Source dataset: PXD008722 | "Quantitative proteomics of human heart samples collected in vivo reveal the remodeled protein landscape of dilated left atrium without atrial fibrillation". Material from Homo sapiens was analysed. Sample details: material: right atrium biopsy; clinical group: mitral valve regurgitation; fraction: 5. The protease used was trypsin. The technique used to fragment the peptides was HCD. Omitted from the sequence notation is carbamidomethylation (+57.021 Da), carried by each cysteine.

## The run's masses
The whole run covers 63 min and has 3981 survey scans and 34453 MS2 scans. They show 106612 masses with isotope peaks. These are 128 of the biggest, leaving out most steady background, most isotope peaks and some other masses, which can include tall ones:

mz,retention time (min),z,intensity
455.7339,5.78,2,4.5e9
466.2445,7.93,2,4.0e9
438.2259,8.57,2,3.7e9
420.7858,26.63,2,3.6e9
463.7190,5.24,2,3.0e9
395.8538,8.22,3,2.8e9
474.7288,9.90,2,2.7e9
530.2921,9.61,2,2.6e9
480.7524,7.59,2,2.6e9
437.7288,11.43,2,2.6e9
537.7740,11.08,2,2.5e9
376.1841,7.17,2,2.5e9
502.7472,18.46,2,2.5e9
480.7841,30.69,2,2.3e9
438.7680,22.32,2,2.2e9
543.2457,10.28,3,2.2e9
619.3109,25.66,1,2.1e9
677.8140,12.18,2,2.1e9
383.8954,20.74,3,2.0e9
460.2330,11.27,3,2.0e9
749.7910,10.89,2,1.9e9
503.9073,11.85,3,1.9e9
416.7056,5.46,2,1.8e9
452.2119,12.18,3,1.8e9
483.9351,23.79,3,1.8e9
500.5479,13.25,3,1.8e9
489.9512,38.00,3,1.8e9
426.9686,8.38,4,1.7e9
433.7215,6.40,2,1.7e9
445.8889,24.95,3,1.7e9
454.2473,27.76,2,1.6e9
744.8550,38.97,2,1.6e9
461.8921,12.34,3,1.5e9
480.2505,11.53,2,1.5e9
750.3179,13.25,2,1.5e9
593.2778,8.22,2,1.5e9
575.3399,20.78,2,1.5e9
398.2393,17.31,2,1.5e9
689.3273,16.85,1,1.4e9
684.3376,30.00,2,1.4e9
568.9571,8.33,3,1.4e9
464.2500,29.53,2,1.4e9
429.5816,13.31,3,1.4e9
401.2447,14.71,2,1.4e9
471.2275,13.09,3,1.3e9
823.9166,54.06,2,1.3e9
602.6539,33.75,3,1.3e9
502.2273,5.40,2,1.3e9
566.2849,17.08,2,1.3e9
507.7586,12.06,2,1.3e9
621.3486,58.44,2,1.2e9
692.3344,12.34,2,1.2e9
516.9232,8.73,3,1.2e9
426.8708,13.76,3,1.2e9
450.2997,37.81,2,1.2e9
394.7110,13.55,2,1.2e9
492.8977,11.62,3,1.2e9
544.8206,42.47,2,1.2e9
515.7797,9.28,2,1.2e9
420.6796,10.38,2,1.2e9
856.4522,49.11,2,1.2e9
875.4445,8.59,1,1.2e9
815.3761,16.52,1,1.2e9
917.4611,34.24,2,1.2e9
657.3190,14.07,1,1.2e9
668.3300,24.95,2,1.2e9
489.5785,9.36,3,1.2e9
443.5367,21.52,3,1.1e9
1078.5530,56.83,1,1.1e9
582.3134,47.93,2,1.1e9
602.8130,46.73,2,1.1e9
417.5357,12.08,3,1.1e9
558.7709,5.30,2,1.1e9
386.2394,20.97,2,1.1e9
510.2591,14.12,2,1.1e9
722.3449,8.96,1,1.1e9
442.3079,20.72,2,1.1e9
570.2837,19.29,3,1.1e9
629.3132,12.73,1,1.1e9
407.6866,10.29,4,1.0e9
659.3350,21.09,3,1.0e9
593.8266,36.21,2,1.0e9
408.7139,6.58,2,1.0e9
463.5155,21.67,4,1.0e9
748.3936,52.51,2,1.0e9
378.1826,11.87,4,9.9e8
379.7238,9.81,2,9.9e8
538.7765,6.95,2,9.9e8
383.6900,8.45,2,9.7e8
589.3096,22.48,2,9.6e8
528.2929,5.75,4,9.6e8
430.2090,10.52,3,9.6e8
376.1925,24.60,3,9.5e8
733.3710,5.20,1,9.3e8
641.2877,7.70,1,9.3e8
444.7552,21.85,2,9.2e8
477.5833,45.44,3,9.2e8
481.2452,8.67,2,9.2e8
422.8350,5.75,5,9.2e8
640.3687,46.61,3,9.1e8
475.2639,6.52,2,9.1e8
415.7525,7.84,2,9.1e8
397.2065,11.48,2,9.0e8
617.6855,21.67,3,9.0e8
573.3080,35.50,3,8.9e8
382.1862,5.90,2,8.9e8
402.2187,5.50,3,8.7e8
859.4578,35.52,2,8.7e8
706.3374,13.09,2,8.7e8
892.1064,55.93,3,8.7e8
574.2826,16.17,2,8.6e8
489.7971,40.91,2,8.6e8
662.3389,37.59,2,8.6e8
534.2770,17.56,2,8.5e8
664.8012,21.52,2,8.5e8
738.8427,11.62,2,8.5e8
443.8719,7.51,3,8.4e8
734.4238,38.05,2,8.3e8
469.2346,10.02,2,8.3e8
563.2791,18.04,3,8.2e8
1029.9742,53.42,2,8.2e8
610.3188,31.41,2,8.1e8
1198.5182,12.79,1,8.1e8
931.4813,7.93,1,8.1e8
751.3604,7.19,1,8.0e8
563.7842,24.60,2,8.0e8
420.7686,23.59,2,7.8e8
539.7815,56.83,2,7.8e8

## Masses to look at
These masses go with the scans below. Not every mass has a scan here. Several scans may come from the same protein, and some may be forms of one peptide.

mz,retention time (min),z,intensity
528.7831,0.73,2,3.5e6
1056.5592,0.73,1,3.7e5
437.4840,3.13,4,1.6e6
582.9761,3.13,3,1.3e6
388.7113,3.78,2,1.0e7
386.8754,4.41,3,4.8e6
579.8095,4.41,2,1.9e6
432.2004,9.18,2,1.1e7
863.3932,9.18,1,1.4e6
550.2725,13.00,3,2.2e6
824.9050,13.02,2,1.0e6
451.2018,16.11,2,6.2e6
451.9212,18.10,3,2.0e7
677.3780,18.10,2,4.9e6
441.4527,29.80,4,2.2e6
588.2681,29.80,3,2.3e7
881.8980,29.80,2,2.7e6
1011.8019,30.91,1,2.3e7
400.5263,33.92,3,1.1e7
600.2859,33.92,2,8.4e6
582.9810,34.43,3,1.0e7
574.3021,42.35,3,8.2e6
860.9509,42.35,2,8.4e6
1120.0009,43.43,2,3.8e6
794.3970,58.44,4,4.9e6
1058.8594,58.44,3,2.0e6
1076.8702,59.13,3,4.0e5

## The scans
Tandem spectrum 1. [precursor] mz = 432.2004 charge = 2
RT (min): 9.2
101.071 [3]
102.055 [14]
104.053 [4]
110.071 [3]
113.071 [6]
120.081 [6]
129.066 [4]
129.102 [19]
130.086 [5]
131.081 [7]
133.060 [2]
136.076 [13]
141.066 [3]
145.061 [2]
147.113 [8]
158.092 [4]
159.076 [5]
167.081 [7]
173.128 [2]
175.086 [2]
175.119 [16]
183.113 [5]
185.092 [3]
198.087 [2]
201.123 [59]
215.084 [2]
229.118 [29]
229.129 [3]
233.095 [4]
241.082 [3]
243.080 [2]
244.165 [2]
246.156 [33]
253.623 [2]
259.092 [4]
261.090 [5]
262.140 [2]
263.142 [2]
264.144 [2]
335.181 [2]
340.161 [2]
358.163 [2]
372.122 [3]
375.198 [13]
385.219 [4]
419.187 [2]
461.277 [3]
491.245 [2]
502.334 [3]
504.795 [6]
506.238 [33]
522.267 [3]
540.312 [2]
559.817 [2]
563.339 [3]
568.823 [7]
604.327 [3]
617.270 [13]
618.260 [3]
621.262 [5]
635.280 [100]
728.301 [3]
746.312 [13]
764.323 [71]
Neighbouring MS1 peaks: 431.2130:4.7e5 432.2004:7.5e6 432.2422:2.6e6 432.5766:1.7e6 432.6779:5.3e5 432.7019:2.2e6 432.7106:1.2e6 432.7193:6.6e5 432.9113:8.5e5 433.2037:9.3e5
Marked peaks:
mz,ion
175.12,y1
246.16,y2
375.20,y3
506.24,y4
253.62,y4++
635.28,y5
764.32,y6
229.12,b2
358.16,b3
158.09,y1-NH3
229.13,y2-NH3
617.27,y5-H2O
618.26,y5-NH3
746.31,y6-H2O
201.12,a2
233.10,internal EM-CO
241.08,internal EE-H2O
243.08,internal EM-H2O
259.09,internal EE
261.09,internal EM
102.06,imm(E)
104.05,imm(M)
First choice: VEEMEAR
Match confidence: 0.99

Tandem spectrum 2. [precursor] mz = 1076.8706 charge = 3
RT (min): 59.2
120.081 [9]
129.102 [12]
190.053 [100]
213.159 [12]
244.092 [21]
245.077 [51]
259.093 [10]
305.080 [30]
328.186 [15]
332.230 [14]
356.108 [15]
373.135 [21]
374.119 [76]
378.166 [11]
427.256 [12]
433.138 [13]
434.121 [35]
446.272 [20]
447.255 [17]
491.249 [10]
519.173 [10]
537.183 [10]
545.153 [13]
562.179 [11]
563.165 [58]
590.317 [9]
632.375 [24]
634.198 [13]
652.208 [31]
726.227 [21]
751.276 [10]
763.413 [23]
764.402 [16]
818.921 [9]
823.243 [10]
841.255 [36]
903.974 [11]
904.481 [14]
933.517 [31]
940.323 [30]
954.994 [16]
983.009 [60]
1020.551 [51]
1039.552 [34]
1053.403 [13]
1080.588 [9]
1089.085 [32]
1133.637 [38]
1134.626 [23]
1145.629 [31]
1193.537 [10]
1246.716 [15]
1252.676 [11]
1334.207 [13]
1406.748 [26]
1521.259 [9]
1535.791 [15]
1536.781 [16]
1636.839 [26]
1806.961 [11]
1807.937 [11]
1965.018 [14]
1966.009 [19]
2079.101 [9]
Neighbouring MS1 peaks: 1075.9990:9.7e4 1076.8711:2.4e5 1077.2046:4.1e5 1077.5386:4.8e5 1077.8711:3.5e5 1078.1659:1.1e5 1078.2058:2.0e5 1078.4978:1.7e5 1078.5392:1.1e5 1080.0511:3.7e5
Marked peaks:
mz,ion
332.23,y3
446.27,y4
632.38,y6
763.41,y7
933.52,y9
1020.55,y10
1133.64,y11
1246.72,y12
1406.75,y13
1535.79,y14
1636.84,y15
818.92,y15++
903.97,y17++
1965.02,y19
983.01,y19++
1039.55,y20++
1089.09,y21++
1145.63,y22++
1252.68,y24++
1334.21,y25++
190.05,b1
433.14,b3
562.18,b4
129.10,y1-H2O
545.15,b4-NH3
823.24,b6-NH3
213.16,internal VI
244.09,internal NE
259.09,internal EE
328.19,internal DVI
373.14,internal NEE
378.17,internal YDV
427.26,internal DVIV
491.25,internal YDVI
537.18,internal EEYD
904.48,y17++ isotope
1536.78,y14 isotope
1966.01,y19 isotope
First choice: [Acetyl]-M[Oxidation]NEEYDVIVLGTGLTECILSGIMSVNGKK
Match confidence: 0.99

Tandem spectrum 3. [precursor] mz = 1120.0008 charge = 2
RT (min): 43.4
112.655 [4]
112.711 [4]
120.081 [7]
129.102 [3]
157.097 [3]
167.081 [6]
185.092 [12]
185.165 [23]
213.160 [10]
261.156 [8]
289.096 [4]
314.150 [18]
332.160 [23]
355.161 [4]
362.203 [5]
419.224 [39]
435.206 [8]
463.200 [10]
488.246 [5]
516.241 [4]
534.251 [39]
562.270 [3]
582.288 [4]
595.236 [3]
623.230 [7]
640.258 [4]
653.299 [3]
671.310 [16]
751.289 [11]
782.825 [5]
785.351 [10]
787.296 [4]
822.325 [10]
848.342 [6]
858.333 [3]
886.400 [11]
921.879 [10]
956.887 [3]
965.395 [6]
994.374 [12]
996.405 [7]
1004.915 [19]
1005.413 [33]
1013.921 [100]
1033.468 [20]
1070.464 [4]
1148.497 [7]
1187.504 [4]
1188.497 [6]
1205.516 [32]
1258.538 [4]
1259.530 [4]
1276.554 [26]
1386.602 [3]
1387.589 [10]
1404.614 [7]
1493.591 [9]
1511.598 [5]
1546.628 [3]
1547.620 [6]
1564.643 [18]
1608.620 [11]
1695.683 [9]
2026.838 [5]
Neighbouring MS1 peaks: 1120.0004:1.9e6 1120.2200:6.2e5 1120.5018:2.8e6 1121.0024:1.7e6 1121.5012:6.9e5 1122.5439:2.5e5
Marked peaks: nothing assigned
First choice: no peptide assigned

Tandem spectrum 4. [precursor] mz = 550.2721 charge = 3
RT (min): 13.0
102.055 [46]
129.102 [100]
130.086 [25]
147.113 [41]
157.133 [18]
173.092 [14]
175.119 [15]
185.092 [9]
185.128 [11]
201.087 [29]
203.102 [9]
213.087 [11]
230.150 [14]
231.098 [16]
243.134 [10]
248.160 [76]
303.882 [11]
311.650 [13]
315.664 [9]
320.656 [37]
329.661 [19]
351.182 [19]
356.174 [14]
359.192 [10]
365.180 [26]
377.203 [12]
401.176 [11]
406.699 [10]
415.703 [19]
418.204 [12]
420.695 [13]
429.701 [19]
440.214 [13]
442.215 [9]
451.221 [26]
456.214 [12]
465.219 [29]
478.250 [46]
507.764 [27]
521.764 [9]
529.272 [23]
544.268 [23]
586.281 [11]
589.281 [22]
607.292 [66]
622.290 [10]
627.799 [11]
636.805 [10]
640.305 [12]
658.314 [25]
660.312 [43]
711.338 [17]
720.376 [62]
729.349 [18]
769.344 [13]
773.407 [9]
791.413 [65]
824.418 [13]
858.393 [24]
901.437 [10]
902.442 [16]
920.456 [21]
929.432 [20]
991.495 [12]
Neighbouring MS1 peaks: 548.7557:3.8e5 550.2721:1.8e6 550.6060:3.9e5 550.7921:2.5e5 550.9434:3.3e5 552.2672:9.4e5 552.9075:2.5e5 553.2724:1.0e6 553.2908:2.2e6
Marked peaks:
mz,ion
147.11,y1
248.16,y2
377.20,y3
478.25,y4
607.29,y5
720.38,y6
791.41,y7
920.46,y8
991.50,y9
401.18,b3
529.27,b4
658.31,b5
329.66,b5++
729.35,b6
365.18,b6++
858.39,b7
429.70,b7++
929.43,b8
465.22,b8++
521.76,b9++
586.28,b10++
636.81,b11++
129.10,y1-H2O
130.09,y1-NH3
230.15,y2-H2O
359.19,y3-H2O
589.28,y5-H2O
773.41,y7-H2O
902.44,y8-H2O
640.31,b5-H2O
320.66,b5-H2O++
711.34,b6-H2O
356.17,b6-H2O++
420.70,b7-H2O++
456.21,b8-H2O++
627.80,b11-H2O++
102.06,a1
901.44,a8
544.27,p-H2O+++
157.13,internal AL-CO
173.09,internal EA-CO
185.13,internal AL
201.09,internal EA
203.10,internal ET-CO
213.09,internal ET-H2O
231.10,internal ET
243.13,internal LE
First choice: ERDKEAEALETETK
Match confidence: 0.99

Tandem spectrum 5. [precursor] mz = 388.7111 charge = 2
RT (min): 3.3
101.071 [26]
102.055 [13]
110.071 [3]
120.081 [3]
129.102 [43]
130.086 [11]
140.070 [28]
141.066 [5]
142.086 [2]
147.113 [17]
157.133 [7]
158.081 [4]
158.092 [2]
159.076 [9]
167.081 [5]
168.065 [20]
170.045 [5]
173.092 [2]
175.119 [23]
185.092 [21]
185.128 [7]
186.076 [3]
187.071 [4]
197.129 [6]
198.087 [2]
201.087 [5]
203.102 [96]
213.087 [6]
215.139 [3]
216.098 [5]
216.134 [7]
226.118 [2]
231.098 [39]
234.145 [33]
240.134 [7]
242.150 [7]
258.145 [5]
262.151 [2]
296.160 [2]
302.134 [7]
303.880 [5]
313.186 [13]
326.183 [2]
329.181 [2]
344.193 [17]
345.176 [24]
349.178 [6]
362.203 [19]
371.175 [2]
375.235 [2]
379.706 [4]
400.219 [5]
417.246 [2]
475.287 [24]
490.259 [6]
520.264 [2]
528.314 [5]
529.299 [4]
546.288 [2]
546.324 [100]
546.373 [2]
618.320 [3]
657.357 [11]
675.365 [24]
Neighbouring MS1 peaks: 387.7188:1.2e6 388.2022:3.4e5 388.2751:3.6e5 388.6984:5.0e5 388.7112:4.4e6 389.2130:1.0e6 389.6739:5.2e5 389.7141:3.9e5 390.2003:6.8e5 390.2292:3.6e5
Marked peaks:
mz,ion
147.11,y1
475.29,y4
546.32,y5
231.10,b2
302.13,b3
129.10,y1-H2O
130.09,y1-NH3
528.31,y5-H2O
529.30,y5-NH3
213.09,b2-H2O
102.06,a1
203.10,a2
379.71,p-H2O++
173.09,internal TA
198.09,internal QS-H2O
216.10,internal QS
329.18,internal QSL
400.22,internal AQSL
101.07,imm(Q)
First choice: [Acetyl]-STAQSLK
Match confidence: 0.35

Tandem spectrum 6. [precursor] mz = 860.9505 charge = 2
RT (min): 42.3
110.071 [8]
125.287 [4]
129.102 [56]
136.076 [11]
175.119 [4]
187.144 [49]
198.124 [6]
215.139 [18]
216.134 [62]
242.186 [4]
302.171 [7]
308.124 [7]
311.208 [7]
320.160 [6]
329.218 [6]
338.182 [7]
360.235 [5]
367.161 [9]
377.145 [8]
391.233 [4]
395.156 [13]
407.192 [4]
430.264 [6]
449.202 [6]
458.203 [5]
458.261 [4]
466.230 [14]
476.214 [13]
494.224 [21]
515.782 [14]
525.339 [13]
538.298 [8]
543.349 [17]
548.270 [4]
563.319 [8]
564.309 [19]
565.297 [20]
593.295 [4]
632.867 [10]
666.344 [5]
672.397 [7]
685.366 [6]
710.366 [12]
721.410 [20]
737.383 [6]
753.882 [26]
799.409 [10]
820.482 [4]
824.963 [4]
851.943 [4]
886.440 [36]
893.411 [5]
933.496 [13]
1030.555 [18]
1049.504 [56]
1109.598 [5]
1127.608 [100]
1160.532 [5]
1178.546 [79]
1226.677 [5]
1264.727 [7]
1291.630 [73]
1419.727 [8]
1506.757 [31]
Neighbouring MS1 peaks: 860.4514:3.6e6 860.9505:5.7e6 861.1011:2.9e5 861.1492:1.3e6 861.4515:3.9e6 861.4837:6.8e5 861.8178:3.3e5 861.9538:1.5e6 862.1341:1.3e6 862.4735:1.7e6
Marked peaks:
mz,ion
338.18,y2
538.30,y4
685.37,y5
799.41,y6
886.44,y7
1049.50,y8
1178.55,y9
1291.63,y10
1419.73,y11
710.37,y11++
1506.76,y12
753.88,y12++
215.14,b2
302.17,b3
430.26,b4
543.35,b5
672.40,b6
1160.53,y9-H2O
525.34,b5-H2O
187.14,a2
851.94,p-H2O++
198.12,internal SK-H2O
216.13,internal SK
242.19,internal KL
311.21,internal ISK-H2O
329.22,internal ISK
458.26,internal SKLE
136.08,imm(Y)
First choice: TISKLEYSNFSIRY
Match confidence: 0.99

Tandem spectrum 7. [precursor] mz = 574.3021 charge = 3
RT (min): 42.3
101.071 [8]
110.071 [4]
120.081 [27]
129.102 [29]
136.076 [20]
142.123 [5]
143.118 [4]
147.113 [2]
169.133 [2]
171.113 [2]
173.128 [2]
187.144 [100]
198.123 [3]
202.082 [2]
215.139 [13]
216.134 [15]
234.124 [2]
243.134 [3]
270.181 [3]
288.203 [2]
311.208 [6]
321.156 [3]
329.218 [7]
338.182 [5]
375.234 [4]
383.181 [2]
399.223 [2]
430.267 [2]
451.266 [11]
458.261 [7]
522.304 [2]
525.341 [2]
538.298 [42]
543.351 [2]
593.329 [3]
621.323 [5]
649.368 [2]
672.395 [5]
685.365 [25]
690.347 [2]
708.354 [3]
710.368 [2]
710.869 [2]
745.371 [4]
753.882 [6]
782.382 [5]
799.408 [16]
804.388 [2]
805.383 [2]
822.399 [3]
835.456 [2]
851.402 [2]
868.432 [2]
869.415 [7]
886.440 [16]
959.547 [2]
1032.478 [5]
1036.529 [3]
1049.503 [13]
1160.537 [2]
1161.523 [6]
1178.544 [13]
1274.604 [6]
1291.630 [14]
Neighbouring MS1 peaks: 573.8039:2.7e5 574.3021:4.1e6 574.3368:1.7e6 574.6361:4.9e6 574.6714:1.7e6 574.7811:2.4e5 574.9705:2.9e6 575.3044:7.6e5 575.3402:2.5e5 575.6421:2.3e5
Same neutral mass as scan 6, in a different charge state and at about the same time. Recurring here: that scan's y5, y6, y7, y8, y9, y10, y11++ and y12++.
Marked peaks:
mz,ion
338.18,y2
451.27,y3
538.30,y4
685.37,y5
799.41,y6
886.44,y7
1049.50,y8
1178.54,y9
1291.63,y10
710.37,y11++
753.88,y12++
215.14,b2
430.27,b4
543.35,b5
672.40,b6
835.46,b7
1036.53,b9
321.16,y2-NH3
782.38,y6-NH3
868.43,y7-H2O
869.42,y7-NH3
1032.48,y8-NH3
1160.54,y9-H2O
1161.52,y9-NH3
1274.60,y10-NH3
745.37,y12-NH3++
525.34,b5-H2O
187.14,a2
198.12,internal SK-H2O
202.08,internal SN
216.13,internal SK
243.13,internal LE
311.21,internal ISK-H2O
329.22,internal ISK
458.26,internal SKLE
120.08,imm(F)
136.08,imm(Y)
710.87,y11++ isotope
First choice: TISKLEYSNFSIRY
Match confidence: 0.99

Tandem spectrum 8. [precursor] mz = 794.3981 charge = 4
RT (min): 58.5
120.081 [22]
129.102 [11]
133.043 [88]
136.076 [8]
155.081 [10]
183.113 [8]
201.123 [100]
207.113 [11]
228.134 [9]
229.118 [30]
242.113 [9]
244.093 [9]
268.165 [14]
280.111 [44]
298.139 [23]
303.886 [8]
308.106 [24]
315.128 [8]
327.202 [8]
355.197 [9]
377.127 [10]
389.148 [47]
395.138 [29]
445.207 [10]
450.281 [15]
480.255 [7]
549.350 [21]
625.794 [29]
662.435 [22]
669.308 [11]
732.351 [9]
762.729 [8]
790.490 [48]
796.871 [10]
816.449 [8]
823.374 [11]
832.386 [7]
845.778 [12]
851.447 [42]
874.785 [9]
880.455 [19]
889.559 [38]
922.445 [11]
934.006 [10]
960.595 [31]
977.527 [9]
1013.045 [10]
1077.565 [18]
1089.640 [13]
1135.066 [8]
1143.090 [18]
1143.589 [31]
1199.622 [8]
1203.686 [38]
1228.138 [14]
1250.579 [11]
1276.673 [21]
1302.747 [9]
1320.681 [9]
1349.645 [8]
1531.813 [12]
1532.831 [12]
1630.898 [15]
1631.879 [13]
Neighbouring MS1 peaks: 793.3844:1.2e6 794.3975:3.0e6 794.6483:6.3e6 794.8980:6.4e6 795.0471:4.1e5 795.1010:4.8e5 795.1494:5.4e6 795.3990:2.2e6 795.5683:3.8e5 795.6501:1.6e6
Marked peaks:
mz,ion
450.28,y3
549.35,y4
662.44,y5
790.49,y6
889.56,y7
960.60,y8
1089.64,y9
1203.69,y10
1302.75,y11
1531.81,y13
1630.90,y14
934.01,y16++
977.53,y17++
1013.05,y18++
1077.57,y19++
1143.09,y20++
1199.62,y21++
1228.14,y22++
1276.67,y23++
851.45,y23+++
880.46,y24+++
229.12,b2
389.15,b3
129.10,y1-H2O
201.12,a2
155.08,internal PG
228.13,internal VQ
242.11,internal SPG
244.09,internal NE
268.17,internal PGL
280.11,internal CF-CO
308.11,internal CF
315.13,internal NEA
355.20,internal SPGL
377.13,internal CFS-H2O
395.14,internal CFS
445.21,internal LMEA
120.08,imm(F)
133.04,imm(C(cam))
1143.59,y20++ isotope
First choice: DLCFSPGLMEASHVVNDVNEAVQLVFRK
Match confidence: 0.99

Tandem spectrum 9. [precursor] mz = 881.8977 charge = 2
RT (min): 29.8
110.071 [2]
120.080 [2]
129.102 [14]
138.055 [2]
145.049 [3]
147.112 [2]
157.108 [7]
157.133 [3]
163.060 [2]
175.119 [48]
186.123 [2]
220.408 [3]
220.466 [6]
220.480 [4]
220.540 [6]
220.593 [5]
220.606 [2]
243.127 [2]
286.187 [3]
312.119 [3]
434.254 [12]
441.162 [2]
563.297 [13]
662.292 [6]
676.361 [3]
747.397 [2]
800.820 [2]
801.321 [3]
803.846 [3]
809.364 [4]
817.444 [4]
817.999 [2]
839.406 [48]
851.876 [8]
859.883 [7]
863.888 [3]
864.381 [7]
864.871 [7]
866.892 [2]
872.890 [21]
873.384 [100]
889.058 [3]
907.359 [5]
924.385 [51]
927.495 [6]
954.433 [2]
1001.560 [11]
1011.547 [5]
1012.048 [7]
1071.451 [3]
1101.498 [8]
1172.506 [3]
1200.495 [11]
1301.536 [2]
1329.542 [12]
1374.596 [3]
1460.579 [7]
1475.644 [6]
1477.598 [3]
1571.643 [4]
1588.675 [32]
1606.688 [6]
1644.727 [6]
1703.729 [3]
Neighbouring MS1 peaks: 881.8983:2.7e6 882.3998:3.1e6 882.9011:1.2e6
Marked peaks:
mz,ion
175.12,y1
434.25,y3
563.30,y4
839.41,y6
954.43,y7
1101.50,y8
1374.60,y11
1475.64,y12
1606.69,y13
803.85,y13++
662.29,b6
809.36,b7
924.39,b8
1071.45,b9
1200.50,b10
1329.54,b11
1460.58,b12
1588.68,b13
157.11,y1-H2O
286.19,y2-NH3
907.36,b8-NH3
1571.64,b13-NH3
1172.51,a10
1301.54,a11
872.89,p-H2O++
873.38,p-NH3++
120.08,imm(F)
First choice: RMTGSEFDFEEMKR
Match confidence: 0.99

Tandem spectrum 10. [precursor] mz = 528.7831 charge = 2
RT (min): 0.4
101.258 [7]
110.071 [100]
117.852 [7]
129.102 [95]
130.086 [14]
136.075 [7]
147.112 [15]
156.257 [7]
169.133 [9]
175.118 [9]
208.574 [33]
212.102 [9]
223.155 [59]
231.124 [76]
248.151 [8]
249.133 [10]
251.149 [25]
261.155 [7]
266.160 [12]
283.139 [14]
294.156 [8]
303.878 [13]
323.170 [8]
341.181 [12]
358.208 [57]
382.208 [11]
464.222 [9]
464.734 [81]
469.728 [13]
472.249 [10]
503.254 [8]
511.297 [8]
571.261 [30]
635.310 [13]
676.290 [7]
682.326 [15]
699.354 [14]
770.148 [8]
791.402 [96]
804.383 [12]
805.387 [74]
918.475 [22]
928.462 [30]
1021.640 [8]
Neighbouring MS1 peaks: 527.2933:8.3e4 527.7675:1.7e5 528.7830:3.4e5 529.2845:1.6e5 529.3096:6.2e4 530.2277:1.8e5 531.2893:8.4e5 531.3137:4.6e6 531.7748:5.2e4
Marked peaks:
mz,ion
147.11,y1
261.16,y2
358.21,y3
472.25,y4
635.31,y5
791.40,y7
928.46,y8
464.73,y8++
266.16,b2
699.35,b6
129.10,y1-H2O
130.09,y1-NH3
341.18,y3-NH3
248.15,b2-H2O
249.13,b2-NH3
682.33,b6-NH3
212.10,internal NP
294.16,internal HGV
110.07,imm(H)
136.08,imm(Y)
First choice: KHGVYNPNK
Match confidence: 0.99

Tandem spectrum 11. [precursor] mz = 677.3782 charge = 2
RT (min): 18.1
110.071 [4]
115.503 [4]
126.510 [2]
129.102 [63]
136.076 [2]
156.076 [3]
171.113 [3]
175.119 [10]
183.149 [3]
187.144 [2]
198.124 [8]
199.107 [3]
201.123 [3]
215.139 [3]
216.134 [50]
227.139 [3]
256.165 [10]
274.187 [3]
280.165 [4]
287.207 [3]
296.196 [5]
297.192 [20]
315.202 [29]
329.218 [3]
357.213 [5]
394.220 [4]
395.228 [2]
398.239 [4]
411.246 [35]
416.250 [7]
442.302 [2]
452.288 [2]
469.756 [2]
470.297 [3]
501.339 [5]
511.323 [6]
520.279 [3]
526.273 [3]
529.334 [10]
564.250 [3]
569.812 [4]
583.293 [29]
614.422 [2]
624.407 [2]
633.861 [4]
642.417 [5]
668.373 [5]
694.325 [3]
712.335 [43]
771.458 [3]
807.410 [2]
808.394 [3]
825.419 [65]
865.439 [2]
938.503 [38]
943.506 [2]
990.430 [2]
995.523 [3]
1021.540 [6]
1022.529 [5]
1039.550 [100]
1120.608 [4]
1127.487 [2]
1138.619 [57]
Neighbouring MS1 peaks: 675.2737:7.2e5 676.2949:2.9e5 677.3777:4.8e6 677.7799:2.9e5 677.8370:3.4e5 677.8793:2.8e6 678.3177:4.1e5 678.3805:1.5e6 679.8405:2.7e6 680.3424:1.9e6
Marked peaks:
mz,ion
175.12,y1
274.19,y2
411.25,y3
526.27,y4
583.29,y5
712.34,y6
825.42,y7
938.50,y8
469.76,y8++
1039.55,y9
520.28,y9++
1138.62,y10
569.81,y10++
633.86,y11++
216.13,b2
315.20,b3
416.25,b4
529.33,b5
642.42,b6
771.46,b7
943.51,b9
394.22,y3-NH3
694.33,y6-H2O
807.41,y7-H2O
808.39,y7-NH3
1021.54,y9-H2O
1022.53,y9-NH3
1120.61,y10-H2O
198.12,b2-H2O
199.11,b2-NH3
297.19,b3-H2O
398.24,b4-H2O
511.32,b5-H2O
624.41,b6-H2O
287.21,a3
501.34,a5
614.42,a6
668.37,p-H2O++
187.14,internal TL-CO
201.12,internal VT
215.14,internal TL
329.22,internal KVT
442.30,internal KVTL
110.07,imm(H)
First choice: SKVTLLEGDHVR
Match confidence: 0.99

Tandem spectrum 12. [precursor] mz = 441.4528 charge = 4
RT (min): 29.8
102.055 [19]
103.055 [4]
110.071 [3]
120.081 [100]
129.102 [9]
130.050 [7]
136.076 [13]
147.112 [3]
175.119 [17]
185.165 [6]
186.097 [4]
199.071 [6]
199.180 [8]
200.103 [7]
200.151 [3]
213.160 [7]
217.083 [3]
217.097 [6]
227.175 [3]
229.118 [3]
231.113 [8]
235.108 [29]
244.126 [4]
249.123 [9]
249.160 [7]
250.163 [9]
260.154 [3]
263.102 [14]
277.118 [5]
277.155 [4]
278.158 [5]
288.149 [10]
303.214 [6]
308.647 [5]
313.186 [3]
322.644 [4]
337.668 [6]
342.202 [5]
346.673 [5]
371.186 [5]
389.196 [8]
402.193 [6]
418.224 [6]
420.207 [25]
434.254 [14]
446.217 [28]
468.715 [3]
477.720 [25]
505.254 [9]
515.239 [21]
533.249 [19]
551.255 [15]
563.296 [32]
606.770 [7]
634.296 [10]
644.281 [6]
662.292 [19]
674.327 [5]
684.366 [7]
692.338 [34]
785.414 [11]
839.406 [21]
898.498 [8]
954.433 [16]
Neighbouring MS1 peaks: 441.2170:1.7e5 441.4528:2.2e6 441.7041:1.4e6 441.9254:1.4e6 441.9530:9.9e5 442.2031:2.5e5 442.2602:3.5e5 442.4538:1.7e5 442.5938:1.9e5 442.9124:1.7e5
Same neutral mass as scan 9, in a different charge state and at about the same time. The peaks in common include scan 9's b6, y1, y3, y4, y6 and y7.
Marked peaks:
mz,ion
175.12,y1
303.21,y2
434.25,y3
563.30,y4
692.34,y5
346.67,y5++
839.41,y6
420.21,y6++
954.43,y7
477.72,y7++
551.26,y8++
288.15,b2
389.20,b3
446.22,b4
533.25,b5
662.29,b6
674.33,y5-H2O
337.67,y5-H2O++
468.72,y7-H2O++
606.77,y9-H2O++
371.19,b3-H2O
186.10,b3-H2O++
515.24,b5-H2O
644.28,b6-H2O
322.64,b6-H2O++
260.15,a2
418.22,a4
505.25,a5
634.30,a6
199.07,internal SE-H2O
217.08,internal SE
235.11,internal FD-CO
249.12,internal EF-CO
263.10,internal FD
277.12,internal EF
102.06,imm(E)
120.08,imm(F)
First choice: RMTGSEFDFEEMKR
Match confidence: 0.99

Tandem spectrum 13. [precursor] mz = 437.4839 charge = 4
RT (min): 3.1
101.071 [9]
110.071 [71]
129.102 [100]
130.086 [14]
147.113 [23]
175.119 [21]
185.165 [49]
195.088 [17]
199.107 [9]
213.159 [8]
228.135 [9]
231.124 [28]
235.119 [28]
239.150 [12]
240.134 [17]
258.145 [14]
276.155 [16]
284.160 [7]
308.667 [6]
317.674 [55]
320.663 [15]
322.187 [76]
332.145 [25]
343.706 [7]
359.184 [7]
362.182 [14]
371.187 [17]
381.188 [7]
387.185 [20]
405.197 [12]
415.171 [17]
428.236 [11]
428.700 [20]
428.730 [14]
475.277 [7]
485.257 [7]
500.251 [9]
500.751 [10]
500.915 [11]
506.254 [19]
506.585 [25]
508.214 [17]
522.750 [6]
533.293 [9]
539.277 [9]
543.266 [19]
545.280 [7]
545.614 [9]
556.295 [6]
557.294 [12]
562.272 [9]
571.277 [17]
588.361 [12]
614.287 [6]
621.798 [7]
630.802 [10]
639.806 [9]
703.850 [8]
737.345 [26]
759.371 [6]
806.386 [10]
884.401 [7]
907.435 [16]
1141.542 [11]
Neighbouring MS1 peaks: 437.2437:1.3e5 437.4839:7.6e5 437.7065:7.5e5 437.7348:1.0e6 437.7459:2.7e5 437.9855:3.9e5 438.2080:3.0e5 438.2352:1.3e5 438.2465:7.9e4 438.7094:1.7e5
Marked peaks:
mz,ion
147.11,y1
276.16,y2
405.20,y3
533.29,y4
317.67,y5++
806.39,y7
907.44,y8
522.75,y9++
1141.54,y10
571.28,y10++
381.19,y10+++
639.81,y11++
703.85,y12++
545.28,y14+++
213.16,b2
557.29,b10++
129.10,y1-H2O
130.09,y1-NH3
258.15,y2-H2O
387.19,y3-H2O
308.67,y5-H2O++
562.27,y10-H2O++
630.80,y11-H2O++
759.37,y13-NH3++
588.36,b5-H2O
343.71,b6-NH3++
185.17,a2
508.21,internal PHTGD
101.07,imm(Q)
110.07,imm(H)
545.61,y14+++ isotope
First choice: IVQKHPHTGDTKEEK
Match confidence: 0.99

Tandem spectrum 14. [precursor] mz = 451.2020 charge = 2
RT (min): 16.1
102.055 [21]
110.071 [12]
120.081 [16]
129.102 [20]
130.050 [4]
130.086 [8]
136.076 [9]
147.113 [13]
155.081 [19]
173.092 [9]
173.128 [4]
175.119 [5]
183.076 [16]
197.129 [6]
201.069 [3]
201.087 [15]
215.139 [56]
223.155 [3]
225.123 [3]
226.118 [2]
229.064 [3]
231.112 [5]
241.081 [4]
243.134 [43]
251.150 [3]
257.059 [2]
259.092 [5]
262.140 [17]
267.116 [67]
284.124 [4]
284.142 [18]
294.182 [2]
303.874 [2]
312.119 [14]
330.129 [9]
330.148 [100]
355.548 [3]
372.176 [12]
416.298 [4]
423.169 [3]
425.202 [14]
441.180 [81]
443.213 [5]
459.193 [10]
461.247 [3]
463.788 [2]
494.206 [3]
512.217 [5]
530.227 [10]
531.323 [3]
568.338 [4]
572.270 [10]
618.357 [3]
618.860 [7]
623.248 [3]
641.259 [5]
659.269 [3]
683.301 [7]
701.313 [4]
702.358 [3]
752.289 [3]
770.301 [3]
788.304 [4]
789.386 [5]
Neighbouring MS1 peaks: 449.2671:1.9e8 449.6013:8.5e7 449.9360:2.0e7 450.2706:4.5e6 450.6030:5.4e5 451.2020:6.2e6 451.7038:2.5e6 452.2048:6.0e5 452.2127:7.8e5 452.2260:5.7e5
Marked peaks:
mz,ion
147.11,y1
262.14,y2
425.20,y3
572.27,y4
701.31,y5
201.09,b2
330.13,b3
129.10,y1-H2O
130.09,y1-NH3
683.30,y5-H2O
183.08,b2-H2O
312.12,b3-H2O
102.06,a1
173.09,a2
120.08,imm(F)
136.08,imm(Y)
First choice: EAEFYDK
Match confidence: 0.99

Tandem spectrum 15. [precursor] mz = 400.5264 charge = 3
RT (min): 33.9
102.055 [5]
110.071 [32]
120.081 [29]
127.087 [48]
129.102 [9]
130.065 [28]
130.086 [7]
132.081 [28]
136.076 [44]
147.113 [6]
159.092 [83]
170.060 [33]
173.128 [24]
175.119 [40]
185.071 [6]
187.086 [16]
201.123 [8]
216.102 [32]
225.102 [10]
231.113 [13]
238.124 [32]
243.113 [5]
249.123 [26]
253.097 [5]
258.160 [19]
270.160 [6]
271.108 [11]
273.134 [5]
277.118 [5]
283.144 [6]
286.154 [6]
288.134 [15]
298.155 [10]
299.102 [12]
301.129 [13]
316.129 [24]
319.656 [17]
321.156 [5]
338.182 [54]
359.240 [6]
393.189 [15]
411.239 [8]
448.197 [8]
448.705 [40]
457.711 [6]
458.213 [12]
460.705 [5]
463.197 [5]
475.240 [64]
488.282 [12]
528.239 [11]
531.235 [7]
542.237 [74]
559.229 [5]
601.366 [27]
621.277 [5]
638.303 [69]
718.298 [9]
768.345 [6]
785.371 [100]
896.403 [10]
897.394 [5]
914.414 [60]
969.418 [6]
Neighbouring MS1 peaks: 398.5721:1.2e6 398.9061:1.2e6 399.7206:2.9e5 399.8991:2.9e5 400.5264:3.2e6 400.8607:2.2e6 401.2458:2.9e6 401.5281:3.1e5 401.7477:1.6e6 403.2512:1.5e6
Marked peaks:
mz,ion
175.12,y1
338.18,y2
475.24,y3
238.12,y3++
638.30,y4
319.66,y4++
785.37,y5
393.19,y5++
914.41,y6
457.71,y6++
286.15,b2
321.16,y2-NH3
458.21,y3-NH3
621.28,y4-NH3
768.35,y5-NH3
896.40,y6-H2O
897.39,y6-NH3
448.71,y6-H2O++
542.24,y7-NH3++
258.16,a2
249.12,internal EF-CO
273.13,internal YH-CO
277.12,internal EF
288.13,internal WE-CO
301.13,internal YH
316.13,internal WE
448.20,internal FYH
463.20,internal WEF
102.06,imm(E)
110.07,imm(H)
120.08,imm(F)
136.08,imm(Y)
159.09,imm(W)
First choice: VWEFYHYR
Match confidence: 0.99

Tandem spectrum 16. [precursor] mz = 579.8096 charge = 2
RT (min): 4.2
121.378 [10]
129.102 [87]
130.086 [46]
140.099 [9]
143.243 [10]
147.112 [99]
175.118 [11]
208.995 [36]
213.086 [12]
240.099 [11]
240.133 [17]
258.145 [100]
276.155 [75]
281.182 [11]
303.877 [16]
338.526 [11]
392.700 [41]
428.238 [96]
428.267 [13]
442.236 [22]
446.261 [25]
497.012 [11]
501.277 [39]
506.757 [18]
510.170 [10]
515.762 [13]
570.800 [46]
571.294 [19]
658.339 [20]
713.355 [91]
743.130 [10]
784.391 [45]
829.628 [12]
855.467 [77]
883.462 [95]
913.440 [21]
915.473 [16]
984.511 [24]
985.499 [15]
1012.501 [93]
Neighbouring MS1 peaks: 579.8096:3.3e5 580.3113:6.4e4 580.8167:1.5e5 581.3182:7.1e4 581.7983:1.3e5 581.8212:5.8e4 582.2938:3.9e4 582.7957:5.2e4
Marked peaks:
mz,ion
147.11,y1
276.16,y2
446.26,y4
658.34,y6
915.47,y8
501.28,b4
713.36,b6
784.39,b7
392.70,b7++
883.46,b8
442.24,b8++
1012.50,b9
506.76,b9++
129.10,y1-H2O
130.09,y1-NH3
258.15,y2-H2O
855.47,a8
984.51,a9
570.80,p-H2O++
571.29,p-NH3++
213.09,internal PD
First choice: SRKEPDAVEK
Match confidence: 0.99

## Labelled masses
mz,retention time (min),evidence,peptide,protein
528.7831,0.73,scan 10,KHGVYNPNK,MDH2
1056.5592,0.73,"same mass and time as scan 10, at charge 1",KHGVYNPNK,MDH2
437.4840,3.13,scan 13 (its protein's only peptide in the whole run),IVQKHPHTGDTKEEK,DAP (rests on one peptide)
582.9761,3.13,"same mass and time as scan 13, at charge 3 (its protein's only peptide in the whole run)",IVQKHPHTGDTKEEK,DAP (rests on one peptide)
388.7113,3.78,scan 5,[Acetyl]-STAQSLK (only a guess),"ACYP2, if the peptide is right"
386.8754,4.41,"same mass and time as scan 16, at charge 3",SRKEPDAVEK,SVIL
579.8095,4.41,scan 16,SRKEPDAVEK,SVIL
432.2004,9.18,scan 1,VEEMEAR,PRKAA2
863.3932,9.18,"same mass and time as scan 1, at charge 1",VEEMEAR,PRKAA2
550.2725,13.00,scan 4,ERDKEAEALETETK,PHLDB1
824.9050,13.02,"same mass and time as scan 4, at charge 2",ERDKEAEALETETK,PHLDB1
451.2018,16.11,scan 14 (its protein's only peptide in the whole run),EAEFYDK,ZFYVE21 (rests on one peptide)
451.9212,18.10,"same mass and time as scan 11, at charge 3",SKVTLLEGDHVR,CSDE1
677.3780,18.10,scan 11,SKVTLLEGDHVR,CSDE1
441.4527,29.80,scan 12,RMTGSEFDFEEMKR,GDI2
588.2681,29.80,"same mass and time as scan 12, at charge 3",RMTGSEFDFEEMKR,GDI2
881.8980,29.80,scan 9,RMTGSEFDFEEMKR,GDI2
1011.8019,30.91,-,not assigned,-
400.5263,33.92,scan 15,VWEFYHYR,SIRT5
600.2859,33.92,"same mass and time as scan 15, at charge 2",VWEFYHYR,SIRT5
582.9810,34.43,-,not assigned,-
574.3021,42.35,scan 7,TISKLEYSNFSIRY,ACYP2
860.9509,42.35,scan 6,TISKLEYSNFSIRY,ACYP2
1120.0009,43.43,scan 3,not assigned,-
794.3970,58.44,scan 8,DLCFSPGLMEASHVVNDVNEAVQLVFRK,HDHD5
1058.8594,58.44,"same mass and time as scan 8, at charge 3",DLCFSPGLMEASHVVNDVNEAVQLVFRK,HDHD5
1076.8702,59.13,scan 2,[Acetyl]-M[Oxidation]NEEYDVIVLGTGLTECILSGIMSVNGKK,GDI2

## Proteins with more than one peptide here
- Scans 2, 9 and 12: 2 peptides of Rab GDP dissociation inhibitor beta (GDI2, P50395). These scans cover residues 1-29 and 423-436 of its 445 residues.